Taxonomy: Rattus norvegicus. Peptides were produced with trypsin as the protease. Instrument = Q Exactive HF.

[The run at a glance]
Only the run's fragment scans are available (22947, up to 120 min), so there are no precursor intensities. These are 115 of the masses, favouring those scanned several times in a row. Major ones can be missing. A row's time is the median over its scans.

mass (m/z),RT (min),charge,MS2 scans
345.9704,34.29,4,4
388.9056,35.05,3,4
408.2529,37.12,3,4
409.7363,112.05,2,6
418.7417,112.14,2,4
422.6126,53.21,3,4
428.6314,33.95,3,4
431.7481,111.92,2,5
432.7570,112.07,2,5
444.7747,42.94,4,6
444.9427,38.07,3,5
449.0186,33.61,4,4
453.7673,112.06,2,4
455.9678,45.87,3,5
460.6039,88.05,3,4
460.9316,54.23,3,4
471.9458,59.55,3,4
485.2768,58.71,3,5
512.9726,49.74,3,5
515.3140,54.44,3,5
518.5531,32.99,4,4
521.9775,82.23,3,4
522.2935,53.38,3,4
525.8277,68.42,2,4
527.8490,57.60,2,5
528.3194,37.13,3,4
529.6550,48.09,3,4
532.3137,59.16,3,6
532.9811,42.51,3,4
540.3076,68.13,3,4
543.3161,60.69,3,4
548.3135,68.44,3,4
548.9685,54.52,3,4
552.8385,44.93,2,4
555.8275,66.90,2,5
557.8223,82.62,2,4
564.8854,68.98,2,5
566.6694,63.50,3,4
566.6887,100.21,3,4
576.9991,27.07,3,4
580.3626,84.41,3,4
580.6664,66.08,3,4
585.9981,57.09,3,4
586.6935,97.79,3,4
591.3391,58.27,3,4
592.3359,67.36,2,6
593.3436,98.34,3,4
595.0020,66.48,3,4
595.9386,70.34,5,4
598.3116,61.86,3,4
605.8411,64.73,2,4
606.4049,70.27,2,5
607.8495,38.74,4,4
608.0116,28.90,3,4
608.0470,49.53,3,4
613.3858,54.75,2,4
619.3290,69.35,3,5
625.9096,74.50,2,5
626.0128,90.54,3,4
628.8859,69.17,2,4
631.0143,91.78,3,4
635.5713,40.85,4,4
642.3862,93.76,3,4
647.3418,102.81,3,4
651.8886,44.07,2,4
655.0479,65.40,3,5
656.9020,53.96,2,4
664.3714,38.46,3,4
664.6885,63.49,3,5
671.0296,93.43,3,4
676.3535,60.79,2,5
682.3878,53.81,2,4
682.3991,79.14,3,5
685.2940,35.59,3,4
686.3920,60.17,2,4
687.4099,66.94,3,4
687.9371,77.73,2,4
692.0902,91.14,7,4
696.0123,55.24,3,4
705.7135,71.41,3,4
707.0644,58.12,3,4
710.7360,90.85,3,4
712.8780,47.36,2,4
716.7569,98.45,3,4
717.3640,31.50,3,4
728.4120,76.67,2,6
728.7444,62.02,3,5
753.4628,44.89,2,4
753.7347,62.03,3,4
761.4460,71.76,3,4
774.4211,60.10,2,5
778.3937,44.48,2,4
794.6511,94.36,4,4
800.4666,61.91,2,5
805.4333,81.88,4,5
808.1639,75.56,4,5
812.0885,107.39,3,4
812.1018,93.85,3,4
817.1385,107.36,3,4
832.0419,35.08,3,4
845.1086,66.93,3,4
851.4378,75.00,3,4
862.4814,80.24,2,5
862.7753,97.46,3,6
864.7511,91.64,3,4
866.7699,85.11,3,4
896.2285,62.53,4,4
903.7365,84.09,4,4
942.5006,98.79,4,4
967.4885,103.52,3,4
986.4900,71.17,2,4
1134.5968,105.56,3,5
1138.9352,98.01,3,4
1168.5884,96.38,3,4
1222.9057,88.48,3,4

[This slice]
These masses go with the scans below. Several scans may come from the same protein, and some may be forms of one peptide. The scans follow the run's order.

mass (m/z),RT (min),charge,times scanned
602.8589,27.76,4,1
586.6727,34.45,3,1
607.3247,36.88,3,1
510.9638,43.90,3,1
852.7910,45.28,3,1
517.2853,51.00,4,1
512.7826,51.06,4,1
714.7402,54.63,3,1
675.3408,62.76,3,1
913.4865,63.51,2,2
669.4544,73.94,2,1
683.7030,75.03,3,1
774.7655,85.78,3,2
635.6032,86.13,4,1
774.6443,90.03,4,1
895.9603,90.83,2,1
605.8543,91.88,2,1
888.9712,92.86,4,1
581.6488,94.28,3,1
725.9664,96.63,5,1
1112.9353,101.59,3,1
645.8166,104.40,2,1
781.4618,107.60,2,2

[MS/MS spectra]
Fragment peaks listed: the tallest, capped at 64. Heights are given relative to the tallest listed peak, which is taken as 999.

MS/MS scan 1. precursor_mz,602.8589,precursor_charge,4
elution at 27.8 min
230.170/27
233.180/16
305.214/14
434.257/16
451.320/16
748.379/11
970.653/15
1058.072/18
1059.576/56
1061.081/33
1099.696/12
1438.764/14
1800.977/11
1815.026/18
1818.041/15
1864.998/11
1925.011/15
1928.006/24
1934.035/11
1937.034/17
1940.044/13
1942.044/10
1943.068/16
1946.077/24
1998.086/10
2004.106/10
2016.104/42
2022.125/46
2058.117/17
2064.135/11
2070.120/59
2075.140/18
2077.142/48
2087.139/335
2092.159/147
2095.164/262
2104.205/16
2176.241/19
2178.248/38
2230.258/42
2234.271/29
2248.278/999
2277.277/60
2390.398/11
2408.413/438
Likeliest peptide: [TMTpro]-EGQEK[TMTpro]EESK[TMTpro]K[TMTpro]
Match confidence: strong
Could also be: none
From: Proteasome 26S subunit, non-ATPase 7 (Psmd7, D4AEH3)
Ion assignments:
230.170/27 = ?
233.180/16 = ?
305.214/14 = whole tag
434.257/16 = b1+
451.320/16 = y1+
748.379/11 = b4+
970.653/15 = y3+
1058.072/18 = ?
1059.576/56 = ?
1061.081/33 = ?
1099.696/12 = y4+
1438.764/14 = b7+
1800.977/11 = ?
1815.026/18 = ?
1818.041/15 = ?
1864.998/11 = ?
1925.011/15 = ?
1928.006/24 = ?
1934.035/11 = ?
1937.034/17 = ?
1940.044/13 = ?
1942.044/10 = ?
1943.068/16 = ?
1946.077/24 = ?
1998.086/10 = ?
2004.106/10 = ?
2016.104/42 = ?
2022.125/46 = ?
2058.117/17 = ?
2064.135/11 = ?
2070.120/59 = ?
2075.140/18 = ?
2077.142/48 = ?
2087.139/335 = ?
2092.159/147 = ?
2095.164/262 = ?
2104.205/16 = ?
2176.241/19 = ?
2178.248/38 = ?
2230.258/42 = ?
2234.271/29 = ?
2248.278/999 = ?
2277.277/60 = ?
2390.398/11 = ?
2408.413/438 = prec+

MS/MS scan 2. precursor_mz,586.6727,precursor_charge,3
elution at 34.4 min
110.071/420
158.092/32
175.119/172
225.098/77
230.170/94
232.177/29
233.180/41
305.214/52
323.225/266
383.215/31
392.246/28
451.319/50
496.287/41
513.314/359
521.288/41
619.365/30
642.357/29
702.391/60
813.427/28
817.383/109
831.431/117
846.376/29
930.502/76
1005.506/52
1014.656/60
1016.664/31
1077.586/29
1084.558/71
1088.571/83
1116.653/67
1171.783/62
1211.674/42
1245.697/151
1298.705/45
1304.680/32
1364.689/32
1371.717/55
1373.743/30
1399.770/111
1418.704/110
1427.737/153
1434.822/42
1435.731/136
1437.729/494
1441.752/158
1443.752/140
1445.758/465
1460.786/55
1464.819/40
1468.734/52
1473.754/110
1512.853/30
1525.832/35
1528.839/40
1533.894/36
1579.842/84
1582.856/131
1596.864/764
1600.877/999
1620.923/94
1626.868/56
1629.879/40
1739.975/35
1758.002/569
Likeliest peptide: [TMTpro]-SEYK[TMTpro]EPGIAR
Match confidence: strong
Could also be: none
From: Slit guidance ligand 2 (Slit2, A0A8I6A6K5)
Ion assignments:
110.071/420 = ?
158.092/32 = y1-NH3+
175.119/172 = y1+
225.098/77 = ?
230.170/94 = ?
232.177/29 = ?
233.180/41 = ?
305.214/52 = whole tag
323.225/266 = ?
383.215/31 = ?
392.246/28 = b1+
451.319/50 = ?
496.287/41 = y5-NH3+
513.314/359 = y5+
521.288/41 = b2+
619.365/30 = y8++
642.357/29 = y6+
702.391/60 = ?
813.427/28 = ?
817.383/109 = ?
831.431/117 = ?
846.376/29 = ?
930.502/76 = ?
1005.506/52 = ?
1014.656/60 = ?
1016.664/31 = ?
1077.586/29 = ?
1084.558/71 = ?
1088.571/83 = ?
1116.653/67 = b4+
1171.783/62 = ?
1211.674/42 = ?
1245.697/151 = b5+
1298.705/45 = ?
1304.680/32 = ?
1364.689/32 = ?
1371.717/55 = ?
1373.743/30 = ?
1399.770/111 = b7+
1418.704/110 = ?
1427.737/153 = ?
1434.822/42 = ?
1435.731/136 = ?
1437.729/494 = ?
1441.752/158 = ?
1443.752/140 = ?
1445.758/465 = ?
1460.786/55 = ?
1464.819/40 = ?
1468.734/52 = ?
1473.754/110 = ?
1512.853/30 = b8+
1525.832/35 = ?
1528.839/40 = ?
1533.894/36 = ?
1579.842/84 = ?
1582.856/131 = ?
1596.864/764 = ?
1600.877/999 = ?
1620.923/94 = ?
1626.868/56 = ?
1629.879/40 = ?
1739.975/35 = ?
1758.002/569 = prec+

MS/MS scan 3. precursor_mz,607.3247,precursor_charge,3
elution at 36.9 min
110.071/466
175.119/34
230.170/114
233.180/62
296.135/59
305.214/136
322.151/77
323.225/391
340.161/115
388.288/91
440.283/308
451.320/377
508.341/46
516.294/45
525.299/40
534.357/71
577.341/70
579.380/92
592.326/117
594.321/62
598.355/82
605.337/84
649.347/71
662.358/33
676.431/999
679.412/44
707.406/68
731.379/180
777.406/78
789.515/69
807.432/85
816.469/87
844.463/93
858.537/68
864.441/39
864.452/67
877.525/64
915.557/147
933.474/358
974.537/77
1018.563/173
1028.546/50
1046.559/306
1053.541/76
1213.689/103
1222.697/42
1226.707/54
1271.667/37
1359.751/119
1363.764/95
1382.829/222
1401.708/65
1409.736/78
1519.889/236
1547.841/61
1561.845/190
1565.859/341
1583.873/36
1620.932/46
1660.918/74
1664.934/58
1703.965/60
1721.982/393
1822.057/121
Likeliest peptide: none found

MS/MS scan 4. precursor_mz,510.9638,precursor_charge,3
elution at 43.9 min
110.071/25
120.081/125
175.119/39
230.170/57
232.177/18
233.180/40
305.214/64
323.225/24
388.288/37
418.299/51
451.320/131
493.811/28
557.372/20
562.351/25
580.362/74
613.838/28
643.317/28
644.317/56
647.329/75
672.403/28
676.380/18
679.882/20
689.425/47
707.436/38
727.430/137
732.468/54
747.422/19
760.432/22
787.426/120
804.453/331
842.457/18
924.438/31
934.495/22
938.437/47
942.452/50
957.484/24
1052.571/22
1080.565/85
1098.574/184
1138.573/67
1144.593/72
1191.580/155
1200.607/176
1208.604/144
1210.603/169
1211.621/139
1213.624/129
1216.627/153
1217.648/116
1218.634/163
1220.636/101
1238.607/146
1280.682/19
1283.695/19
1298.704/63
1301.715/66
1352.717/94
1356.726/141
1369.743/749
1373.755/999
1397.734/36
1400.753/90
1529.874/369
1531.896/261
Likeliest peptide: [TMTpro]-LRDDFEK[TMTpro]
Match confidence: very strong
Could also be: none
From: Thyroid hormone receptor-associated protein 3 (Thrap3, Q5M7V8)
Ion assignments:
110.071/25 = ?
120.081/125 = F immonium
175.119/39 = ?
230.170/57 = ?
232.177/18 = ?
233.180/40 = ?
305.214/64 = whole tag
323.225/24 = ?
388.288/37 = ?
418.299/51 = b1+
451.320/131 = y1+
493.811/28 = ?
557.372/20 = b2-NH3+
562.351/25 = y2-H2O+
580.362/74 = y2+
613.838/28 = ?
643.317/28 = ?
644.317/56 = ?
647.329/75 = ?
672.403/28 = b3-NH3+
676.380/18 = ?
679.882/20 = ?
689.425/47 = b3+
707.436/38 = ?
727.430/137 = y3+
732.468/54 = ?
747.422/19 = ?
760.432/22 = ?
787.426/120 = b4-NH3+
804.453/331 = b4+
842.457/18 = y4+
924.438/31 = ?
934.495/22 = b5-NH3+
938.437/47 = ?
942.452/50 = ?
957.484/24 = y5+
1052.571/22 = a6+
1080.565/85 = b6+
1098.574/184 = ?
1138.573/67 = ?
1144.593/72 = ?
1191.580/155 = ?
1200.607/176 = ?
1208.604/144 = ?
1210.603/169 = ?
1211.621/139 = ?
1213.624/129 = ?
1216.627/153 = ?
1217.648/116 = ?
1218.634/163 = ?
1220.636/101 = ?
1238.607/146 = ?
1280.682/19 = ?
1283.695/19 = ?
1298.704/63 = ?
1301.715/66 = ?
1352.717/94 = ?
1356.726/141 = ?
1369.743/749 = ?
1373.755/999 = ?
1397.734/36 = ?
1400.753/90 = ?
1529.874/369 = ?
1531.896/261 = ?

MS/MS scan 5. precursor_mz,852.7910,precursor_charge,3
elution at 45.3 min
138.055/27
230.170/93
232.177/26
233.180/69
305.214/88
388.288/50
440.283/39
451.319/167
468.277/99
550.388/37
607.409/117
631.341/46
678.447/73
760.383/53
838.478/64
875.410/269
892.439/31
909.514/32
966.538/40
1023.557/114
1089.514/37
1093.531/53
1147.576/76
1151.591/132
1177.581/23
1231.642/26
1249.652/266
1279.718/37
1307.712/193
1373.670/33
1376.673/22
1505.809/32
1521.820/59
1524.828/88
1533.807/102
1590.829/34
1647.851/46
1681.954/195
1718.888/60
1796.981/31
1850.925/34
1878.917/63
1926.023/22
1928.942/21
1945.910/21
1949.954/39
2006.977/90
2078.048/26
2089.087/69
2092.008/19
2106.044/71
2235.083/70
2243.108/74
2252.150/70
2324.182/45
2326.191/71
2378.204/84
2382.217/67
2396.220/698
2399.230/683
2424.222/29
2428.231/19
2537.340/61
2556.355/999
Likeliest peptide: [TMTpro]-YYEDK[TMTpro]PEGGAC[Carbamidomethyl]AGVK[TMTpro]
Match confidence: very strong
Could also be: none
From: Cytochrome c oxidase assembly factor 5 (Coa5, A0ABK0LRY3)
Ion assignments:
138.055/27 = ?
230.170/93 = ?
232.177/26 = ?
233.180/69 = ?
305.214/88 = whole tag
388.288/50 = ?
440.283/39 = a1+
451.319/167 = y1+
468.277/99 = b1+
550.388/37 = y2+
607.409/117 = y3+
631.341/46 = b2+
678.447/73 = y4+
760.383/53 = b3+
838.478/64 = y5+
875.410/269 = b4+
892.439/31 = ?
909.514/32 = y6+
966.538/40 = y7+
1023.557/114 = y8+
1089.514/37 = ?
1093.531/53 = ?
1147.576/76 = ?
1151.591/132 = ?
1177.581/23 = ?
1231.642/26 = y10-H2O+
1249.652/266 = y10+
1279.718/37 = a5+
1307.712/193 = b5+
1373.670/33 = ?
1376.673/22 = ?
1505.809/32 = a7+
1521.820/59 = ?
1524.828/88 = ?
1533.807/102 = b7+
1590.829/34 = b8+
1647.851/46 = b9+
1681.954/195 = y11+
1718.888/60 = b10+
1796.981/31 = y12+
1850.925/34 = a11+
1878.917/63 = b11+
1926.023/22 = y13+
1928.942/21 = ?
1945.910/21 = ?
1949.954/39 = b12+
2006.977/90 = b13+
2078.048/26 = a14+
2089.087/69 = y14+
2092.008/19 = ?
2106.044/71 = b14+
2235.083/70 = ?
2243.108/74 = ?
2252.150/70 = ?
2324.182/45 = ?
2326.191/71 = ?
2378.204/84 = ?
2382.217/67 = ?
2396.220/698 = ?
2399.230/683 = ?
2424.222/29 = ?
2428.231/19 = ?
2537.340/61 = ?
2556.355/999 = prec+

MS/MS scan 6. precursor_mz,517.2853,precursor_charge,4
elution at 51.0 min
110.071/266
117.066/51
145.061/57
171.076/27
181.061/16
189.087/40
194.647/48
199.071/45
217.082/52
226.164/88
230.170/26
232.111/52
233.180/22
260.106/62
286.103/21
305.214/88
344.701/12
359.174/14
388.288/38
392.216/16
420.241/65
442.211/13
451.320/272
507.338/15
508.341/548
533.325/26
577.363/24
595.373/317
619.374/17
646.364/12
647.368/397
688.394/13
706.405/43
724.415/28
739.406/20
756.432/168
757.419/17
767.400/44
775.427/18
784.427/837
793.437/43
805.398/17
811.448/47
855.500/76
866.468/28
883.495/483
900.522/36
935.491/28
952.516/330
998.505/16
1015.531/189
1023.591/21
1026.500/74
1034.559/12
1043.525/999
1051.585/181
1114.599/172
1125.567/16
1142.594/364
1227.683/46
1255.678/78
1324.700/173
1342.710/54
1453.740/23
Likeliest peptide: [TMTpro]-DLNHVC[Carbamidomethyl]VISESGK[TMTpro]
Match confidence: very strong
Could also be: none
From: Hypoxanthine-guanine phosphoribosyltransferase (Hprt1, P27605)
Ion assignments:
110.071/266 = H immonium
117.066/51 = int(SG-CO)
145.061/57 = int(SG)
171.076/27 = ?
181.061/16 = ?
189.087/40 = int(SE-CO)
194.647/48 = ?
199.071/45 = int(SE-H2O)
217.082/52 = int(SE)
226.164/88 = y1++
230.170/26 = ?
232.111/52 = int(VC[Carbamidomethyl]-CO)
233.180/22 = ?
260.106/62 = int(VC[Carbamidomethyl])
286.103/21 = ?
305.214/88 = whole tag
344.701/12 = ?
359.174/14 = int(VC[Carbamidomethyl]V)
388.288/38 = ?
392.216/16 = ?
420.241/65 = b1+
442.211/13 = ?
451.320/272 = y1+
507.338/15 = ?
508.341/548 = y2+
533.325/26 = b2+
577.363/24 = y3-H2O+
595.373/317 = y3+
619.374/17 = a3+
646.364/12 = ?
647.368/397 = b3+
688.394/13 = ?
706.405/43 = y4-H2O+
724.415/28 = y4+
739.406/20 = ?
756.432/168 = a4+
757.419/17 = ?
767.400/44 = y11++
775.427/18 = ?
784.427/837 = b4+
793.437/43 = y5-H2O+
805.398/17 = ?
811.448/47 = y5+
855.500/76 = a5+
866.468/28 = b5-NH3+
883.495/483 = b5+
900.522/36 = ?
935.491/28 = ?
952.516/330 = ?
998.505/16 = ?
1015.531/189 = a6+
1023.591/21 = y7+
1026.500/74 = b6-NH3+
1034.559/12 = ?
1043.525/999 = b6+
1051.585/181 = ?
1114.599/172 = a7+
1125.567/16 = b7-NH3+
1142.594/364 = b7+
1227.683/46 = a8+
1255.678/78 = b8+
1324.700/173 = b9-H2O+
1342.710/54 = b9+
1453.740/23 = b10-H2O+

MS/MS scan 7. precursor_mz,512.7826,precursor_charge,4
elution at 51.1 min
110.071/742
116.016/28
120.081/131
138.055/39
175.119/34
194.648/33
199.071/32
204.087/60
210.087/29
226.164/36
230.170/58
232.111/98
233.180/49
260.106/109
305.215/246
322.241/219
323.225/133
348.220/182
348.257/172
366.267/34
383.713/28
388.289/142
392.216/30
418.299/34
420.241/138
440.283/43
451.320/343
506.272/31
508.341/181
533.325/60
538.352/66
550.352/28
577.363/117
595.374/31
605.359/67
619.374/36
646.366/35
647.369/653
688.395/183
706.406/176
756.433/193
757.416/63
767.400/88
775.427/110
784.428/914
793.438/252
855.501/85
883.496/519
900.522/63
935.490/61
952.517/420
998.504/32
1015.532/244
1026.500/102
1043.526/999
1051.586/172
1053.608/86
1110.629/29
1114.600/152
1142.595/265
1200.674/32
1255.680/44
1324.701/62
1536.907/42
Compared with scan 6, this peptide measures about 18.01 Da lighter. The peaks in common include scan 6's b5+, b6+, b7+, b8+, y1+, y1++, y2+ and y3+. Moved by the same mass: scan 6's y4+ to 706.406, y5+ to 793.438.
Likeliest peptide: [TMTpro]-DLNHVC[Carbamidomethyl]VISE[Dehydrated]SGK[TMTpro]
Match confidence: weak
Could also be: [TMTpro]-DLNHVC[Carbamidomethyl]VISES[Dehydrated]GK[TMTpro], very weak; [TMTpro]-DLNHVC[Carbamidomethyl]VIS[Dehydrated]ESGK[TMTpro], very weak
The fragments leave the site open.
From: Hypoxanthine-guanine phosphoribosyltransferase (Hprt1, P27605)
Ion assignments (first sequence):
110.071/742 = H immonium
116.016/28 = ?
120.081/131 = ?
138.055/39 = ?
175.119/34 = ?
194.648/33 = ?
199.071/32 = int(SE[Dehydrated])
204.087/60 = ?
210.087/29 = ?
226.164/36 = y1++
230.170/58 = ?
232.111/98 = int(VC[Carbamidomethyl]-CO)
233.180/49 = ?
260.106/109 = int(VC[Carbamidomethyl])
305.215/246 = whole tag
322.241/219 = ?
323.225/133 = ?
348.220/182 = ?
348.257/172 = ?
366.267/34 = ?
383.713/28 = b4-H2O++
388.289/142 = ?
392.216/30 = ?
418.299/34 = ?
420.241/138 = b1+
440.283/43 = ?
451.320/343 = y1+
506.272/31 = ?
508.341/181 = y2+
533.325/60 = b2+
538.352/66 = ?
550.352/28 = ?
577.363/117 = y3-H2O+
595.374/31 = y3+
605.359/67 = ?
619.374/36 = a3+
646.366/35 = ?
647.369/653 = b3+
688.395/183 = y4-H2O+
706.406/176 = y4+
756.433/193 = a4+
757.416/63 = ?
767.400/88 = b4-NH3+
775.427/110 = y5-H2O+
784.428/914 = b4+
793.438/252 = y5+
855.501/85 = a5+
883.496/519 = b5+
900.522/63 = ?
935.490/61 = ?
952.517/420 = ?
998.504/32 = ?
1015.532/244 = a6+
1026.500/102 = b6-NH3+
1043.526/999 = b6+
1051.586/172 = ?
1053.608/86 = ?
1110.629/29 = ?
1114.600/152 = a7+
1142.595/265 = b7+
1200.674/32 = ?
1255.680/44 = b8+
1324.701/62 = b9-H2O+
1536.907/42 = ?

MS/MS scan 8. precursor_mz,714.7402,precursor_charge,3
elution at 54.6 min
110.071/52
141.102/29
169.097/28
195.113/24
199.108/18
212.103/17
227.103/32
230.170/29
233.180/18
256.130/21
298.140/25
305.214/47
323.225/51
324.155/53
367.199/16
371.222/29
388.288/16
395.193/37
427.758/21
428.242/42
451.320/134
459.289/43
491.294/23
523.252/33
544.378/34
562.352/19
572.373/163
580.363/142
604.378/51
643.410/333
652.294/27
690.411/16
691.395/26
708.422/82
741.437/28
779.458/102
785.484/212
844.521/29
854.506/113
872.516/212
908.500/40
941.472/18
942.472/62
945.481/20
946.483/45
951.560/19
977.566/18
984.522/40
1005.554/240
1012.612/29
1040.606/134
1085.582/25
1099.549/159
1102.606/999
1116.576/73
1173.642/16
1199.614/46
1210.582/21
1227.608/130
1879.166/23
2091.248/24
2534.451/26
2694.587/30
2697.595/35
Likeliest peptide: [TMTpro]-PGLAAASPAPPEAQEK[TMTpro]
Match confidence: very strong
Could also be: none
From: Cytochrome c oxidase copper chaperone (Cox17, Q76MV3)
Ion assignments:
110.071/52 = ?
141.102/29 = int(PA-CO)
169.097/28 = int(PA)
195.113/24 = int(PP)
199.108/18 = int(PE-CO)
212.103/17 = ?
227.103/32 = int(PE)
230.170/29 = ?
233.180/18 = ?
256.130/21 = int(ASP)
298.140/25 = int(PEA)
305.214/47 = whole tag
323.225/51 = ?
324.155/53 = int(PPE)
367.199/16 = ?
371.222/29 = ?
388.288/16 = ?
395.193/37 = int(APPE)
427.758/21 = ?
428.242/42 = ?
451.320/134 = y1+
459.289/43 = b2+
491.294/23 = ?
523.252/33 = int(PPEAQ)
544.378/34 = a3+
562.352/19 = y2-H2O+
572.373/163 = b3+
580.363/142 = y2+
604.378/51 = ?
643.410/333 = b4+
652.294/27 = int(PPEAQE)
690.411/16 = y3-H2O+
691.395/26 = y3-NH3+
708.422/82 = y3+
741.437/28 = ?
779.458/102 = y4+
785.484/212 = b6+
844.521/29 = a7+
854.506/113 = b7-H2O+
872.516/212 = b7+
908.500/40 = y5+
941.472/18 = ?
942.472/62 = ?
945.481/20 = ?
946.483/45 = ?
951.560/19 = b8-H2O+
977.566/18 = ?
984.522/40 = ?
1005.554/240 = y6+
1012.612/29 = a9+
1040.606/134 = b9+
1085.582/25 = y7-NH3+
1099.549/159 = ?
1102.606/999 = y7+
1116.576/73 = ?
1173.642/16 = y8+
1199.614/46 = ?
1210.582/21 = ?
1227.608/130 = ?
1879.166/23 = ?
2091.248/24 = ?
2534.451/26 = ?
2694.587/30 = ?
2697.595/35 = ?

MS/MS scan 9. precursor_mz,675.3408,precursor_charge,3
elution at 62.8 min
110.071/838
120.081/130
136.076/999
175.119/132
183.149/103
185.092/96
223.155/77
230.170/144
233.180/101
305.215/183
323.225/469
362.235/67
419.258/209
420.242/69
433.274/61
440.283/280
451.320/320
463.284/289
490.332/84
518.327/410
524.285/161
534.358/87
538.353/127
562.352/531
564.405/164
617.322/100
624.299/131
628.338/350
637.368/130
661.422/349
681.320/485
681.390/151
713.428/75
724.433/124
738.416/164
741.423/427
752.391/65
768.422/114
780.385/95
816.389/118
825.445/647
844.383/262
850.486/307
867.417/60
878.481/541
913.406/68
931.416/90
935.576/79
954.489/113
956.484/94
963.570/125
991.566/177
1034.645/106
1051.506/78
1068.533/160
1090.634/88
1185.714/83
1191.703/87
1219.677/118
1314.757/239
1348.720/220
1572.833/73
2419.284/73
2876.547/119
Likeliest peptide: [TMTpro]-NVYSGMNESTLSYVR
Match confidence: very strong
Could also be: none
From: Coiled-coil domain containing 85A (Ccdc85a, A0ABK0LS67)
Ion assignments:
110.071/838 = ?
120.081/130 = ?
136.076/999 = Y immonium
175.119/132 = y1+
183.149/103 = ?
185.092/96 = ?
223.155/77 = ?
230.170/144 = ?
233.180/101 = ?
305.215/183 = whole tag
323.225/469 = ?
362.235/67 = ?
419.258/209 = b1+
420.242/69 = ?
433.274/61 = ?
440.283/280 = ?
451.320/320 = ?
463.284/289 = ?
490.332/84 = a2+
518.327/410 = b2+
524.285/161 = y4+
534.358/87 = ?
538.353/127 = ?
562.352/531 = ?
564.405/164 = ?
617.322/100 = ?
624.299/131 = ?
628.338/350 = ?
637.368/130 = y5+
661.422/349 = ?
681.320/485 = ?
681.390/151 = b3+
713.428/75 = ?
724.433/124 = ?
738.416/164 = y6+
741.423/427 = ?
752.391/65 = ?
768.422/114 = b4+
780.385/95 = ?
816.389/118 = ?
825.445/647 = b5+
844.383/262 = ?
850.486/307 = ?
867.417/60 = ?
878.481/541 = ?
913.406/68 = ?
931.416/90 = ?
935.576/79 = ?
954.489/113 = y8+
956.484/94 = b6+
963.570/125 = ?
991.566/177 = ?
1034.645/106 = ?
1051.506/78 = y9-NH3+
1068.533/160 = y9+
1090.634/88 = ?
1185.714/83 = ?
1191.703/87 = ?
1219.677/118 = ?
1314.757/239 = ?
1348.720/220 = ?
1572.833/73 = ?
2419.284/73 = ?
2876.547/119 = ?
Further peaks fit a co-eluting peptide: [TMTpro]-EGHIHIVEELLK[TMTpro] (3+, m/z 675.74): 451.320 [y1+] | 564.405 [y2+] | 628.338 [b3+] | 741.423 [b4+] | 878.481 [b5+] | 935.576 [y5+] | 991.566 [b6+] | 1034.645 [y6+] | 1090.634 [b7+] | 1219.677 [b8+] | 1348.720 [b9+]

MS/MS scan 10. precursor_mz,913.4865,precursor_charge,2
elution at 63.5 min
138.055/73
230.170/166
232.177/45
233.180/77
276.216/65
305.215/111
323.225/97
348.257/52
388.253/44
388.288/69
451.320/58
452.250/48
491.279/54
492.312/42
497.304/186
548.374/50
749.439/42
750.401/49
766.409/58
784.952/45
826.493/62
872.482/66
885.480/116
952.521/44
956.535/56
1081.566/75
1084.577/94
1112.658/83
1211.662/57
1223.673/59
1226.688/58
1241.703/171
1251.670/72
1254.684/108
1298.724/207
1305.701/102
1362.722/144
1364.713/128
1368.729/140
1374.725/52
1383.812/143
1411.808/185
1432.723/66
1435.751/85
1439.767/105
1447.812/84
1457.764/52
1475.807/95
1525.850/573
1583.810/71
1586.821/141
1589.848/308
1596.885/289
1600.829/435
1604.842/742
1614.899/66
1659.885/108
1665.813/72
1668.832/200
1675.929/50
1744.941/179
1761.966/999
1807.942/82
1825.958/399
Likeliest peptide: [TMTpro]-M[Oxidation]YK[TMTpro]EEGLNAF
Match confidence: moderate
Could also be: none
From: Solute carrier family 25 member 3 (Slc25a3, P16036), if the peptide is right
Ion assignments:
138.055/73 = ?
230.170/166 = ?
232.177/45 = ?
233.180/77 = ?
276.216/65 = ?
305.215/111 = whole tag
323.225/97 = ?
348.257/52 = ?
388.253/44 = ?
388.288/69 = ?
451.320/58 = ?
452.250/48 = b1+
491.279/54 = ?
492.312/42 = ?
497.304/186 = ?
548.374/50 = ?
749.439/42 = ?
750.401/49 = ?
766.409/58 = ?
784.952/45 = ?
826.493/62 = ?
872.482/66 = ?
885.480/116 = ?
952.521/44 = ?
956.535/56 = ?
1081.566/75 = ?
1084.577/94 = ?
1112.658/83 = b4-CH4SO+
1211.662/57 = y8+
1223.673/59 = ?
1226.688/58 = ?
1241.703/171 = b5-CH4SO+
1251.670/72 = ?
1254.684/108 = ?
1298.724/207 = b6-CH4SO+
1305.701/102 = b5+
1362.722/144 = b6+
1364.713/128 = ?
1368.729/140 = ?
1374.725/52 = y9+
1383.812/143 = ?
1411.808/185 = b7-CH4SO+
1432.723/66 = ?
1435.751/85 = ?
1439.767/105 = ?
1447.812/84 = a7+
1457.764/52 = ?
1475.807/95 = b7+
1525.850/573 = b8-CH4SO+
1583.810/71 = ?
1586.821/141 = ?
1589.848/308 = b8+
1596.885/289 = b9-CH4SO+
1600.829/435 = ?
1604.842/742 = ?
1614.899/66 = ?
1659.885/108 = ?
1665.813/72 = ?
1668.832/200 = ?
1675.929/50 = ?
1744.941/179 = ?
1761.966/999 = ?
1807.942/82 = ?
1825.958/399 = prec+

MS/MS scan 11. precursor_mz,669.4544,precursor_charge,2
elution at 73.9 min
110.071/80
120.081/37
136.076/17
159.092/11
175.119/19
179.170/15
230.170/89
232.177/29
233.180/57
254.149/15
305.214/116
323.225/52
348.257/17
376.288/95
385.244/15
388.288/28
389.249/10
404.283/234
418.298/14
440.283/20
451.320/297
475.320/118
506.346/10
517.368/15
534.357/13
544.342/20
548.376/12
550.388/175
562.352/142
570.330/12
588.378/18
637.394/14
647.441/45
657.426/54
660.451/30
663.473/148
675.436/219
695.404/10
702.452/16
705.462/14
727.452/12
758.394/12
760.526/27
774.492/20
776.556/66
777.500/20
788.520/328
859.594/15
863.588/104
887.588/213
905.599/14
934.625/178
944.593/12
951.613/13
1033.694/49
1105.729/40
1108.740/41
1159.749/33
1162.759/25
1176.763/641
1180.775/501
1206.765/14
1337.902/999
Likeliest peptide: [TMTpro]-VASLLVK[TMTpro]
Match confidence: very strong
Could also be: none
From: Hypoxanthine-guanine phosphoribosyltransferase (Hprt1, P27605)
Ion assignments:
110.071/80 = ?
120.081/37 = ?
136.076/17 = ?
159.092/11 = ?
175.119/19 = ?
179.170/15 = ?
230.170/89 = ?
232.177/29 = ?
233.180/57 = ?
254.149/15 = ?
305.214/116 = whole tag
323.225/52 = ?
348.257/17 = ?
376.288/95 = a1+
385.244/15 = int(ASLL)
388.288/28 = ?
389.249/10 = ?
404.283/234 = b1+
418.298/14 = ?
440.283/20 = ?
451.320/297 = y1+
475.320/118 = b2+
506.346/10 = ?
517.368/15 = ?
534.357/13 = a3+
544.342/20 = b3-H2O+
548.376/12 = ?
550.388/175 = y2+
562.352/142 = b3+
570.330/12 = ?
588.378/18 = ?
637.394/14 = ?
647.441/45 = a4+
657.426/54 = b4-H2O+
660.451/30 = prec-H2O++
663.473/148 = y3+
675.436/219 = b4+
695.404/10 = ?
702.452/16 = ?
705.462/14 = ?
727.452/12 = ?
758.394/12 = ?
760.526/27 = a5+
774.492/20 = ?
776.556/66 = y4+
777.500/20 = ?
788.520/328 = b5+
859.594/15 = a6+
863.588/104 = y5+
887.588/213 = b6+
905.599/14 = ?
934.625/178 = y6+
944.593/12 = ?
951.613/13 = ?
1033.694/49 = ?
1105.729/40 = ?
1108.740/41 = ?
1159.749/33 = ?
1162.759/25 = ?
1176.763/641 = ?
1180.775/501 = ?
1206.765/14 = ?
1337.902/999 = prec+

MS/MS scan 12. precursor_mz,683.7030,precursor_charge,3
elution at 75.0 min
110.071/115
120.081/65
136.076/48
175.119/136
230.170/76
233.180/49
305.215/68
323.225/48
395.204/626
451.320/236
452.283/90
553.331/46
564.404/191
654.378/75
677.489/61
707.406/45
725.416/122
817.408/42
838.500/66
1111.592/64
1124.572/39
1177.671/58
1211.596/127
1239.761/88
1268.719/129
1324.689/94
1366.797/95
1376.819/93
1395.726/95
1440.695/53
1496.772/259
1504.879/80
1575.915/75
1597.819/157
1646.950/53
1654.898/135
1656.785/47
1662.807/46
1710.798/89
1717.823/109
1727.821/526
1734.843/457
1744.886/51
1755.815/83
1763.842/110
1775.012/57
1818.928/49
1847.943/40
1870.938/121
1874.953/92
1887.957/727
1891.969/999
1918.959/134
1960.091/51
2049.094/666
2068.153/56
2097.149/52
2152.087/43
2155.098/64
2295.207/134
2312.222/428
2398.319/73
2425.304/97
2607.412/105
Likeliest peptide: not identified

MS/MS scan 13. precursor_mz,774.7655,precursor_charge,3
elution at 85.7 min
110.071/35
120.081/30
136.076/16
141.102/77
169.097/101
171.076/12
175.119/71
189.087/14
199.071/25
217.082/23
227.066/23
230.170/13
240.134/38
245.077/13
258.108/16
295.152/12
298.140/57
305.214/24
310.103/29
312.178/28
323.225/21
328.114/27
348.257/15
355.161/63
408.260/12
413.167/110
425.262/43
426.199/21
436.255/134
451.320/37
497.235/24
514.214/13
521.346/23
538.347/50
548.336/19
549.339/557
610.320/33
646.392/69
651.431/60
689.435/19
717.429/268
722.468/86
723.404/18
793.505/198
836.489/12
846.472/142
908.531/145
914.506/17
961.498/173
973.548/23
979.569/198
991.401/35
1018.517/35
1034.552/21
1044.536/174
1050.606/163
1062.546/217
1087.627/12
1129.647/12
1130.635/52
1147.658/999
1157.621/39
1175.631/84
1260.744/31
Likeliest peptide: [TMTpro]-MLPAEDTLPAADAALILHR
Match confidence: very strong
Could also be: none
From: Alpha-mannosidase (Man2a2, A0A0G2JWG1)
Ion assignments:
110.071/35 = H immonium
120.081/30 = ?
136.076/16 = ?
141.102/77 = int(PA-CO)
169.097/101 = int(PA)
171.076/12 = ?
175.119/71 = y1+
189.087/14 = int(DT-CO)
199.071/25 = int(DT-H2O)
217.082/23 = int(DT)
227.066/23 = int(ED-H2O)
230.170/13 = ?
240.134/38 = int(PAA)
245.077/13 = int(ED)
258.108/16 = int(AAD)
295.152/12 = y2-NH3+
298.140/57 = int(PAE)
305.214/24 = whole tag
310.103/29 = ?
312.178/28 = y2+
323.225/21 = ?
328.114/27 = ?
348.257/15 = ?
355.161/63 = int(PAAD)
408.260/12 = a1+
413.167/110 = int(PAED)
425.262/43 = y3+
426.199/21 = int(PAADA)
436.255/134 = b1+
451.320/37 = ?
497.235/24 = int(PAADAA)
514.214/13 = int(PAEDT)
521.346/23 = a2+
538.347/50 = y4+
548.336/19 = ?
549.339/557 = b2+
610.320/33 = ?
646.392/69 = b3+
651.431/60 = y5+
689.435/19 = a4+
717.429/268 = b4+
722.468/86 = y6+
723.404/18 = ?
793.505/198 = y7+
836.489/12 = ?
846.472/142 = b5+
908.531/145 = y8+
914.506/17 = ?
961.498/173 = b6+
973.548/23 = ?
979.569/198 = y9+
991.401/35 = ?
1018.517/35 = ?
1034.552/21 = a7+
1044.536/174 = b7-H2O+
1050.606/163 = y10+
1062.546/217 = b7+
1087.627/12 = ?
1129.647/12 = y11-H2O+
1130.635/52 = y11-NH3+
1147.658/999 = y11+
1157.621/39 = b8-H2O+
1175.631/84 = b8+
1260.744/31 = y12+

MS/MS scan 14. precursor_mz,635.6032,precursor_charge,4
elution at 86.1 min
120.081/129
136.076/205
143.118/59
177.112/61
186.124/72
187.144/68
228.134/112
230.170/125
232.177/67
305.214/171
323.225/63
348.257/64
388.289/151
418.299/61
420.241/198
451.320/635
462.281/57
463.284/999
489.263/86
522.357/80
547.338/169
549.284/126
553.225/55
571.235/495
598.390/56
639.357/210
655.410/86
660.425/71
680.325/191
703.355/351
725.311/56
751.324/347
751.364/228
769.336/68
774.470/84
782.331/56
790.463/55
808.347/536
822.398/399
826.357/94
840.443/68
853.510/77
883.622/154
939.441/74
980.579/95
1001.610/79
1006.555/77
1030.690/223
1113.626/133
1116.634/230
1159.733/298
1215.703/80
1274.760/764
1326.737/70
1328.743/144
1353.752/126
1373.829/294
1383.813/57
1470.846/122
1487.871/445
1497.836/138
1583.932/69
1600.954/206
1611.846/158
Likeliest peptide: [TMTpro]-DC[Trioxidation]PTGILNVDEFK[TMTpro]K[TMTpro]
Match confidence: strong
Could also be: none
From: Neuron-specific calcium-binding protein hippocalcin (Hpca, P84076)
Ion assignments:
120.081/129 = F immonium
136.076/205 = ?
143.118/59 = ?
177.112/61 = ?
186.124/72 = ?
187.144/68 = ?
228.134/112 = int(LN)
230.170/125 = ?
232.177/67 = ?
305.214/171 = whole tag
323.225/63 = ?
348.257/64 = ?
388.289/151 = ?
418.299/61 = ?
420.241/198 = b1+
451.320/635 = y1+
462.281/57 = ?
463.284/999 = ?
489.263/86 = ?
522.357/80 = ?
547.338/169 = ?
549.284/126 = ?
553.225/55 = b2-H2O+
571.235/495 = b2+
598.390/56 = ?
639.357/210 = ?
655.410/86 = ?
660.425/71 = ?
680.325/191 = ?
703.355/351 = ?
725.311/56 = ?
751.324/347 = b4-H2O+
751.364/228 = ?
769.336/68 = b4+
774.470/84 = ?
782.331/56 = ?
790.463/55 = ?
808.347/536 = b5-H2O+
822.398/399 = ?
826.357/94 = b5+
840.443/68 = ?
853.510/77 = ?
883.622/154 = y2+
939.441/74 = b6+
980.579/95 = ?
1001.610/79 = ?
1006.555/77 = ?
1030.690/223 = y3+
1113.626/133 = ?
1116.634/230 = ?
1159.733/298 = y4+
1215.703/80 = ?
1274.760/764 = y5+
1326.737/70 = ?
1328.743/144 = ?
1353.752/126 = ?
1373.829/294 = y6+
1383.813/57 = ?
1470.846/122 = y7-NH3+
1487.871/445 = y7+
1497.836/138 = ?
1583.932/69 = y8-NH3+
1600.954/206 = y8+
1611.846/158 = ?

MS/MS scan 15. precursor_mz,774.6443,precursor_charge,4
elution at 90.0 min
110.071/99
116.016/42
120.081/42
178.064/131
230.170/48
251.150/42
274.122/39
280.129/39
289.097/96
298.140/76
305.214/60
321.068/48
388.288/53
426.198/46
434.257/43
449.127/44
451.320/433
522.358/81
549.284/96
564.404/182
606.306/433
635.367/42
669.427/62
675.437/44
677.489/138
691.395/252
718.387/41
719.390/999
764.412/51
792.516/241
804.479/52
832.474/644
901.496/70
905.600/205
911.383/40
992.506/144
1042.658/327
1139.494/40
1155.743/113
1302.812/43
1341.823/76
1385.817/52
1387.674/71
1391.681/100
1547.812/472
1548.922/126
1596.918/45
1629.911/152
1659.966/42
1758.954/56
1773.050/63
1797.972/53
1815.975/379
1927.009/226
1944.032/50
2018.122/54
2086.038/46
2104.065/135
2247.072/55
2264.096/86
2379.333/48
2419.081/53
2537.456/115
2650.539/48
Likeliest peptide: [TMTpro]-EDGILC[Carbamidomethyl]C[Carbamidomethyl]QGEC[Carbamidomethyl]QWLHLDLIK[TMTpro]
Match confidence: very strong
Could also be: none
From: Spermidine synthase (Srm, M0RCX8)
Ion assignments:
110.071/99 = H immonium
116.016/42 = ?
120.081/42 = ?
178.064/131 = ?
230.170/48 = ?
251.150/42 = int(LH)
274.122/39 = int(LC[Carbamidomethyl])
280.129/39 = ?
289.097/96 = int(C[Carbamidomethyl]Q)
298.140/76 = ?
305.214/60 = whole tag
321.068/48 = int(C[Carbamidomethyl]C[Carbamidomethyl])
388.288/53 = ?
426.198/46 = ?
434.257/43 = b1+
449.127/44 = int(C[Carbamidomethyl]C[Carbamidomethyl]Q)
451.320/433 = y1+
522.358/81 = ?
549.284/96 = b2+
564.404/182 = y2+
606.306/433 = b3+
635.367/42 = ?
669.427/62 = ?
675.437/44 = ?
677.489/138 = y3+
691.395/252 = a4+
718.387/41 = ?
719.390/999 = b4+
764.412/51 = ?
792.516/241 = y4+
804.479/52 = a5+
832.474/644 = b5+
901.496/70 = ?
905.600/205 = y5+
911.383/40 = ?
992.506/144 = b6+
1042.658/327 = y6+
1139.494/40 = ?
1155.743/113 = y7+
1302.812/43 = ?
1341.823/76 = y8+
1385.817/52 = ?
1387.674/71 = ?
1391.681/100 = ?
1547.812/472 = ?
1548.922/126 = ?
1596.918/45 = ?
1629.911/152 = y10+
1659.966/42 = ?
1758.954/56 = y11+
1773.050/63 = ?
1797.972/53 = y12-H2O+
1815.975/379 = y12+
1927.009/226 = y13-NH3+
1944.032/50 = y13+
2018.122/54 = ?
2086.038/46 = y14-H2O+
2104.065/135 = y14+
2247.072/55 = y15-NH3+
2264.096/86 = y15+
2379.333/48 = ?
2419.081/53 = b17+
2537.456/115 = ?
2650.539/48 = ?

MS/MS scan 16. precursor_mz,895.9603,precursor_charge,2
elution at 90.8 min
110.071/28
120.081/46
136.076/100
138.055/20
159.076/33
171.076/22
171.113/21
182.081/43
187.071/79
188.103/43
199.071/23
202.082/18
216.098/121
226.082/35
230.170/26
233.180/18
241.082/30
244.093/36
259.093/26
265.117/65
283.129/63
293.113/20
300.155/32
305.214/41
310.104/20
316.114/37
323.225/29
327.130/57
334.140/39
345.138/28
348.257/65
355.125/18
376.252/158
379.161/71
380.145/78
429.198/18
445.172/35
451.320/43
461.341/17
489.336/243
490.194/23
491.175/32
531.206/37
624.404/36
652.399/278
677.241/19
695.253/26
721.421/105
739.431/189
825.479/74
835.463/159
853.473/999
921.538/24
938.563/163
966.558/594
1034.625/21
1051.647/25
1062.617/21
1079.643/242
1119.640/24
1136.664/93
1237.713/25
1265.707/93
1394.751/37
Likeliest peptide: [TMTpro]-ALYSNILGEENTY
Match confidence: very strong
Could also be: none
From: Solute carrier family 25 member 3 (Slc25a3, P16036)
Ion assignments:
110.071/28 = ?
120.081/46 = ?
136.076/100 = Y immonium
138.055/20 = ?
159.076/33 = int(GE-CO)
171.076/22 = ?
171.113/21 = int(LG)
182.081/43 = y1+
187.071/79 = int(GE)
188.103/43 = int(NT-CO)
199.071/23 = ?
202.082/18 = int(SN)
216.098/121 = int(NT)
226.082/35 = int(EN-H2O)
230.170/26 = ?
233.180/18 = ?
241.082/30 = int(EE-H2O)
244.093/36 = int(EN)
259.093/26 = int(EE)
265.117/65 = y2-H2O+
283.129/63 = y2+
293.113/20 = ?
300.155/32 = int(LGE)
305.214/41 = whole tag
310.104/20 = ?
316.114/37 = int(GEE)
323.225/29 = ?
327.130/57 = int(ENT-H2O)
334.140/39 = ?
345.138/28 = int(ENT)
348.257/65 = a1+
355.125/18 = ?
376.252/158 = b1+
379.161/71 = y3-H2O+
380.145/78 = y3-NH3+
429.198/18 = int(LGEE)
445.172/35 = ?
451.320/43 = ?
461.341/17 = a2+
489.336/243 = b2+
490.194/23 = ?
491.175/32 = ?
531.206/37 = ?
624.404/36 = a3+
652.399/278 = b3+
677.241/19 = ?
695.253/26 = y6-NH3+
721.421/105 = b4-H2O+
739.431/189 = b4+
825.479/74 = a5+
835.463/159 = b5-H2O+
853.473/999 = b5+
921.538/24 = ?
938.563/163 = a6+
966.558/594 = b6+
1034.625/21 = ?
1051.647/25 = a7+
1062.617/21 = b7-NH3+
1079.643/242 = b7+
1119.640/24 = b8-NH3+
1136.664/93 = b8+
1237.713/25 = a9+
1265.707/93 = b9+
1394.751/37 = b10+

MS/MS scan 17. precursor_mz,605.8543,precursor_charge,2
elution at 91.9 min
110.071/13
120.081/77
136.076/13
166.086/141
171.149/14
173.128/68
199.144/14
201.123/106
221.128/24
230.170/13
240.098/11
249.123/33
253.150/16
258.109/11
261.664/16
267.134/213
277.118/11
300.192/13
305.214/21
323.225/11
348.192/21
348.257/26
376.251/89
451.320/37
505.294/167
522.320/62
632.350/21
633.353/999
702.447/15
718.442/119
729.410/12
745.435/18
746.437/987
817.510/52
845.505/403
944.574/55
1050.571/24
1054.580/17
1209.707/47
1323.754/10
Likeliest peptide: [TMTpro]-AEQLVVTF
Match confidence: very strong
Could also be: none
From: Solute carrier family 25 member 3 (Slc25a3, P16036)
Ion assignments:
110.071/13 = ?
120.081/77 = F immonium
136.076/13 = ?
166.086/141 = y1+
171.149/14 = int(VV-CO)
173.128/68 = int(VT-CO)
199.144/14 = int(VV)
201.123/106 = int(VT)
221.128/24 = ?
230.170/13 = ?
240.098/11 = int(EQ-H2O)
249.123/33 = y2-H2O+
253.150/16 = ?
258.109/11 = int(EQ)
261.664/16 = ?
267.134/213 = y2+
277.118/11 = ?
300.192/13 = int(VVT)
305.214/21 = whole tag
323.225/11 = ?
348.192/21 = y3-H2O+
348.257/26 = a1+
376.251/89 = b1+
451.320/37 = ?
505.294/167 = b2+
522.320/62 = ?
632.350/21 = ?
633.353/999 = b3+
702.447/15 = ?
718.442/119 = a4+
729.410/12 = b4-NH3+
745.435/18 = ?
746.437/987 = b4+
817.510/52 = a5+
845.505/403 = b5+
944.574/55 = b6+
1050.571/24 = ?
1054.580/17 = ?
1209.707/47 = ?
1323.754/10 = ?

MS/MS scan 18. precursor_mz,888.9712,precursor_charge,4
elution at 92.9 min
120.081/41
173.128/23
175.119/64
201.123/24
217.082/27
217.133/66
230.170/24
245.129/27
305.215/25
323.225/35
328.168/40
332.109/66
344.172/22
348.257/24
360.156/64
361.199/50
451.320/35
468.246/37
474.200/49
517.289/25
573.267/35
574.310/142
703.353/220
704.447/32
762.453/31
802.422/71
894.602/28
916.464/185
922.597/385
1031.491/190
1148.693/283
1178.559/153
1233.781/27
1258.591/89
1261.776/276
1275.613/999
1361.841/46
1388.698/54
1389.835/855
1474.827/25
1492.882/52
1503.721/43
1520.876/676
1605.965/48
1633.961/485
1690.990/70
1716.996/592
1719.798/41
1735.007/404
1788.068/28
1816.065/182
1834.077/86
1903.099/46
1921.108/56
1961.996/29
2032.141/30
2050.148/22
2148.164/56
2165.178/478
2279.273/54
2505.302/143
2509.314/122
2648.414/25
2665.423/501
Likeliest peptide: [TMTpro]-GQK[TMTpro]PELQMLTVSEDLPFDNVEGGVWR
Match confidence: very strong
Could also be: none
From: Alpha-mannosidase (Man2a2, A0A0G2JWG1)
Ion assignments:
120.081/41 = F immonium
173.128/23 = int(TV-CO)
175.119/64 = y1+
201.123/24 = int(TV)
217.082/27 = int(SE)
217.133/66 = int(PF-CO)
230.170/24 = ?
245.129/27 = int(PF)
305.215/25 = whole tag
323.225/35 = ?
328.168/40 = ?
332.109/66 = int(SED)
344.172/22 = y2-NH3+
348.257/24 = ?
360.156/64 = int(PFD)
361.199/50 = y2+
451.320/35 = ?
468.246/37 = int(PELQ)
474.200/49 = int(PFDN)
517.289/25 = y4+
573.267/35 = int(PFDNV)
574.310/142 = y5+
703.353/220 = y6+
704.447/32 = ?
762.453/31 = ?
802.422/71 = y7+
894.602/28 = a3+
916.464/185 = y8+
922.597/385 = b3+
1031.491/190 = y9+
1148.693/283 = b5+
1178.559/153 = y10+
1233.781/27 = a6+
1258.591/89 = y11-NH3+
1261.776/276 = b6+
1275.613/999 = y11+
1361.841/46 = a7+
1388.698/54 = y12+
1389.835/855 = b7+
1474.827/25 = ?
1492.882/52 = a8+
1503.721/43 = y13+
1520.876/676 = b8+
1605.965/48 = a9+
1633.961/485 = b9+
1690.990/70 = ?
1716.996/592 = b10-H2O+
1719.798/41 = y15+
1735.007/404 = b10+
1788.068/28 = ?
1816.065/182 = b11-H2O+
1834.077/86 = b11+
1903.099/46 = b12-H2O+
1921.108/56 = b12+
1961.996/29 = ?
2032.141/30 = b13-H2O+
2050.148/22 = b13+
2148.164/56 = b14-NH3+
2165.178/478 = b14+
2279.273/54 = ?
2505.302/143 = ?
2509.314/122 = ?
2648.414/25 = ?
2665.423/501 = ?

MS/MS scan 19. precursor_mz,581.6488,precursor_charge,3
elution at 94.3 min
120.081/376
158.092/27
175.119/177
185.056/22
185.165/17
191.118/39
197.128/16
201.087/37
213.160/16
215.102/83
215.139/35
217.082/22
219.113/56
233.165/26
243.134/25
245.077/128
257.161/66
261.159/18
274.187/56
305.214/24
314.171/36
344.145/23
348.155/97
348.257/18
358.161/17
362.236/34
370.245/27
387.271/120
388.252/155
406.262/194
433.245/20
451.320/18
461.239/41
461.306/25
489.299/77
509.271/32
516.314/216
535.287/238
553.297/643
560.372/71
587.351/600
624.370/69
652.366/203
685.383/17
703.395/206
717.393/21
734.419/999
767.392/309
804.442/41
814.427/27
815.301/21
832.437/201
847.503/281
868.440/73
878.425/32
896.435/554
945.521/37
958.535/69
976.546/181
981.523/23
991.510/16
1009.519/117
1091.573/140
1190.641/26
Likeliest peptide: [TMTpro]-TM[Oxidation]VDELFAEIVR
Match confidence: very strong
Could also be: none
From: Ras-related protein Rap-2 (Rap2a, A0ABK0M907)
Ion assignments:
120.081/376 = F immonium
158.092/27 = y1-NH3+
175.119/177 = y1+
185.056/22 = ?
185.165/17 = int(IV-CO)
191.118/39 = int(FA-CO)
197.128/16 = ?
201.087/37 = int(AE)
213.160/16 = int(IV)
215.102/83 = int(VD)
215.139/35 = int(EL-CO)
217.082/22 = int(DE-CO)
219.113/56 = int(FA)
233.165/26 = int(LF-CO)
243.134/25 = int(EL)
245.077/128 = int(DE)
257.161/66 = y2-NH3+
261.159/18 = int(LF)
274.187/56 = y2+
305.214/24 = whole tag
314.171/36 = int(AEI)
344.145/23 = int(VDE)
348.155/97 = int(FAE)
348.257/18 = ?
358.161/17 = int(DEL)
362.236/34 = ?
370.245/27 = y3-NH3+
387.271/120 = y3+
388.252/155 = ?
406.262/194 = b1+
433.245/20 = ?
451.320/18 = ?
461.239/41 = int(ELFA)
461.306/25 = ?
489.299/77 = b2-CH4SO+
509.271/32 = ?
516.314/216 = y4+
535.287/238 = b2-H2O+
553.297/643 = b2+
560.372/71 = ?
587.351/600 = y5+
624.370/69 = a3+
652.366/203 = b3+
685.383/17 = ?
703.395/206 = b4-CH4SO+
717.393/21 = y6-NH3+
734.419/999 = y6+
767.392/309 = b4+
804.442/41 = ?
814.427/27 = ?
815.301/21 = ?
832.437/201 = b5-CH4SO+
847.503/281 = y7+
868.440/73 = a5+
878.425/32 = b5-H2O+
896.435/554 = b5+
945.521/37 = b6-CH4SO+
958.535/69 = y8-H2O+
976.546/181 = y8+
981.523/23 = a6+
991.510/16 = b6-H2O+
1009.519/117 = b6+
1091.573/140 = y9+
1190.641/26 = y10+

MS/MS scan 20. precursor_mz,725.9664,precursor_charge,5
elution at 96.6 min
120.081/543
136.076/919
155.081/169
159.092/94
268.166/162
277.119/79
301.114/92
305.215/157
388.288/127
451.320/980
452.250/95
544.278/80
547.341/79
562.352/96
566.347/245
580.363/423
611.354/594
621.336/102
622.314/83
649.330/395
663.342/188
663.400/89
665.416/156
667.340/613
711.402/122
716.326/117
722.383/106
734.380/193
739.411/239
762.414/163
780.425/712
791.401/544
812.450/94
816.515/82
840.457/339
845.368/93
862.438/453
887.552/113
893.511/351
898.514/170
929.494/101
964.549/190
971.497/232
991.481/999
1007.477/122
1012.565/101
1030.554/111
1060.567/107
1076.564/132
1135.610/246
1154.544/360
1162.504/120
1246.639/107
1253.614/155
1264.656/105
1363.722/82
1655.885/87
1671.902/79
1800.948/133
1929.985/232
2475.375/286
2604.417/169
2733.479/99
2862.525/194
Likeliest peptide: none found

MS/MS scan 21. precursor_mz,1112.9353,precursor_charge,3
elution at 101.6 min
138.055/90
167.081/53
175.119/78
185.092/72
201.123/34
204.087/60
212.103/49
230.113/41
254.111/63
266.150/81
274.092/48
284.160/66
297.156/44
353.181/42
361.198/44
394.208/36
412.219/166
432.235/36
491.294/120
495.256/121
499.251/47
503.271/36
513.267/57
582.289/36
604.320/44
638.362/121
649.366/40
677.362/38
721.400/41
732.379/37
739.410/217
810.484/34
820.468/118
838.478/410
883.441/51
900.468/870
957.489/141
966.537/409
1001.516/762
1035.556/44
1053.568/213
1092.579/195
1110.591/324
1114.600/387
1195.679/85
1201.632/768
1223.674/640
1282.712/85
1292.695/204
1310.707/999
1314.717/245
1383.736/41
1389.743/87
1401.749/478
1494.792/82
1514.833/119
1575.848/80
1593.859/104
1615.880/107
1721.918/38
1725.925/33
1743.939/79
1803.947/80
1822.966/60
Likeliest peptide: [TMTpro]-WFTVQSGLSPSVQTLSLSITPAQTAAWR
Match confidence: very strong
Could also be: none
From: Tectonin beta-propeller repeat-containing protein 1 (Tecpr1, Q3ZBA0)
Ion assignments:
138.055/90 = ?
167.081/53 = int(SP-H2O)
175.119/78 = y1+
185.092/72 = int(SP)
201.123/34 = int(TV)
204.087/60 = ?
212.103/49 = int(QT-H2O)
230.113/41 = int(QT)
254.111/63 = ?
266.150/81 = int(PSV-H2O)
274.092/48 = ?
284.160/66 = int(PSV)
297.156/44 = int(PAQ)
353.181/42 = ?
361.198/44 = y2+
394.208/36 = ?
412.219/166 = int(PSVQ)
432.235/36 = y3+
491.294/120 = b1+
495.256/121 = ?
499.251/47 = ?
503.271/36 = y4+
513.267/57 = int(PSVQT)
582.289/36 = ?
604.320/44 = y5+
638.362/121 = b2+
649.366/40 = ?
677.362/38 = ?
721.400/41 = b3-H2O+
732.379/37 = y6+
739.410/217 = b3+
810.484/34 = a4+
820.468/118 = b4-H2O+
838.478/410 = b4+
883.441/51 = y8-NH3+
900.468/870 = y8+
957.489/141 = ?
966.537/409 = b5+
1001.516/762 = y9+
1035.556/44 = b6-H2O+
1053.568/213 = b6+
1092.579/195 = b7-H2O+
1110.591/324 = b7+
1114.600/387 = y10+
1195.679/85 = a8+
1201.632/768 = y11+
1223.674/640 = b8+
1282.712/85 = a9+
1292.695/204 = b9-H2O+
1310.707/999 = b9+
1314.717/245 = y12+
1383.736/41 = y13-H2O+
1389.743/87 = b10-H2O+
1401.749/478 = y13+
1494.792/82 = b11+
1514.833/119 = y14+
1575.848/80 = b12-H2O+
1593.859/104 = b12+
1615.880/107 = y15+
1721.918/38 = b13+
1725.925/33 = y16-H2O+
1743.939/79 = y16+
1803.947/80 = ?
1822.966/60 = b14+

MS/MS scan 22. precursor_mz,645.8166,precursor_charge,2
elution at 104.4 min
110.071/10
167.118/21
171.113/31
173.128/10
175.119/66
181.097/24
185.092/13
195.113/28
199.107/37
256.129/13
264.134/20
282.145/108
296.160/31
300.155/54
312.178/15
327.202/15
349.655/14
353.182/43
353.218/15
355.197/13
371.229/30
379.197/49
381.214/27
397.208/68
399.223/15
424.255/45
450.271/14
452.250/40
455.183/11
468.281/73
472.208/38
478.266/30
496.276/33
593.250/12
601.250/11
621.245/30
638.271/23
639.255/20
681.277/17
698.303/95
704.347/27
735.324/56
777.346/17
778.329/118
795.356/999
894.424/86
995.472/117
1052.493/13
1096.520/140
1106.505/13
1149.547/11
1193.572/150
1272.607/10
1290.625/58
Likeliest peptide: unidentified

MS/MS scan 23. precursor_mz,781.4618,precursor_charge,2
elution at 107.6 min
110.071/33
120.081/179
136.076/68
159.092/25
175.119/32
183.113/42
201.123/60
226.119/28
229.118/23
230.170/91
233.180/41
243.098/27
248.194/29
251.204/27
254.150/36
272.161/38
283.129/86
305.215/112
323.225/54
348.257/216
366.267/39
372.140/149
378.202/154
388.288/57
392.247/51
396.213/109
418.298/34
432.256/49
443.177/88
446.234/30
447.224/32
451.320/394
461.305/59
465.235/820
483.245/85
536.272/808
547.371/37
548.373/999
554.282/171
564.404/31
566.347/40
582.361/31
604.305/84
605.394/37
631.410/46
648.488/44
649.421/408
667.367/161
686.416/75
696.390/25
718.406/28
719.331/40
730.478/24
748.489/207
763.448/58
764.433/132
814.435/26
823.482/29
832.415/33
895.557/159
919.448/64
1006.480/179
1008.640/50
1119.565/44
Likeliest peptide: unknown

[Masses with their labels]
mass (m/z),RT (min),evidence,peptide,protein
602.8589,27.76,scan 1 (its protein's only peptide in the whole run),[TMTpro]-EGQEK[TMTpro]EESK[TMTpro]K[TMTpro],Psmd7 (rests on one peptide)
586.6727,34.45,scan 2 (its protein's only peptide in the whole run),[TMTpro]-SEYK[TMTpro]EPGIAR,Slit2 (rests on one peptide)
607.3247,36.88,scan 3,unassigned,-
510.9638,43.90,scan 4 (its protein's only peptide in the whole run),[TMTpro]-LRDDFEK[TMTpro],Thrap3 (rests on one peptide)
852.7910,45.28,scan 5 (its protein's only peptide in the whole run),[TMTpro]-YYEDK[TMTpro]PEGGAC[Carbamidomethyl]AGVK[TMTpro],Coa5 (rests on one peptide)
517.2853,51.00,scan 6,[TMTpro]-DLNHVC[Carbamidomethyl]VISESGK[TMTpro],Hprt1
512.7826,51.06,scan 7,[TMTpro]-DLNHVC[Carbamidomethyl]VISE[Dehydrated]SGK[TMTpro] (site uncertain),Hprt1
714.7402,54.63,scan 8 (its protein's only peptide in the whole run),[TMTpro]-PGLAAASPAPPEAQEK[TMTpro],Cox17 (rests on one peptide)
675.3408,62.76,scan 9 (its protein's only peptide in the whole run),[TMTpro]-NVYSGMNESTLSYVR,Ccdc85a (rests on one peptide)
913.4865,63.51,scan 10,[TMTpro]-M[Oxidation]YK[TMTpro]EEGLNAF (uncertain),"Slc25a3, if the peptide is right"
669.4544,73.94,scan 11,[TMTpro]-VASLLVK[TMTpro],Hprt1
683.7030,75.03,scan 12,unassigned,-
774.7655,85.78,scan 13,[TMTpro]-MLPAEDTLPAADAALILHR,Man2a2
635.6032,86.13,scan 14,[TMTpro]-DC[Trioxidation]PTGILNVDEFK[TMTpro]K[TMTpro],Hpca
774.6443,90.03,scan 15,[TMTpro]-EDGILC[Carbamidomethyl]C[Carbamidomethyl]QGEC[Carbamidomethyl]QWLHLDLIK[TMTpro],Srm
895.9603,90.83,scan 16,[TMTpro]-ALYSNILGEENTY,Slc25a3
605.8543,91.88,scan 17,[TMTpro]-AEQLVVTF,Slc25a3
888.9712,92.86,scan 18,[TMTpro]-GQK[TMTpro]PELQMLTVSEDLPFDNVEGGVWR,Man2a2
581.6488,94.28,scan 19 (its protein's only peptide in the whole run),[TMTpro]-TM[Oxidation]VDELFAEIVR,Rap2a (rests on one peptide)
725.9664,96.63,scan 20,unassigned,-
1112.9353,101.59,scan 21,[TMTpro]-WFTVQSGLSPSVQTLSLSITPAQTAAWR,Tecpr1
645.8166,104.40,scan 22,unassigned,-
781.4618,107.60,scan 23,unassigned,-

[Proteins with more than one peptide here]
- Scans 6, 7 and 11: 2 peptides of Hypoxanthine-guanine phosphoribosyltransferase (Hprt1, P27605). These scans cover residues 160-166 and 201-213 of its 218 residues.
- Scans 13 and 18: 2 peptides of Alpha-mannosidase (Man2a2, A0A0G2JWG1). These scans cover residues 124-149 and 1085-1103 of its 1175 residues.
- Scans 16 and 17: 2 peptides of Solute carrier family 25 member 3 (Slc25a3, P16036). These scans cover residues 140-152 and 254-261 of its 356 residues. Scan 10 may belong here too.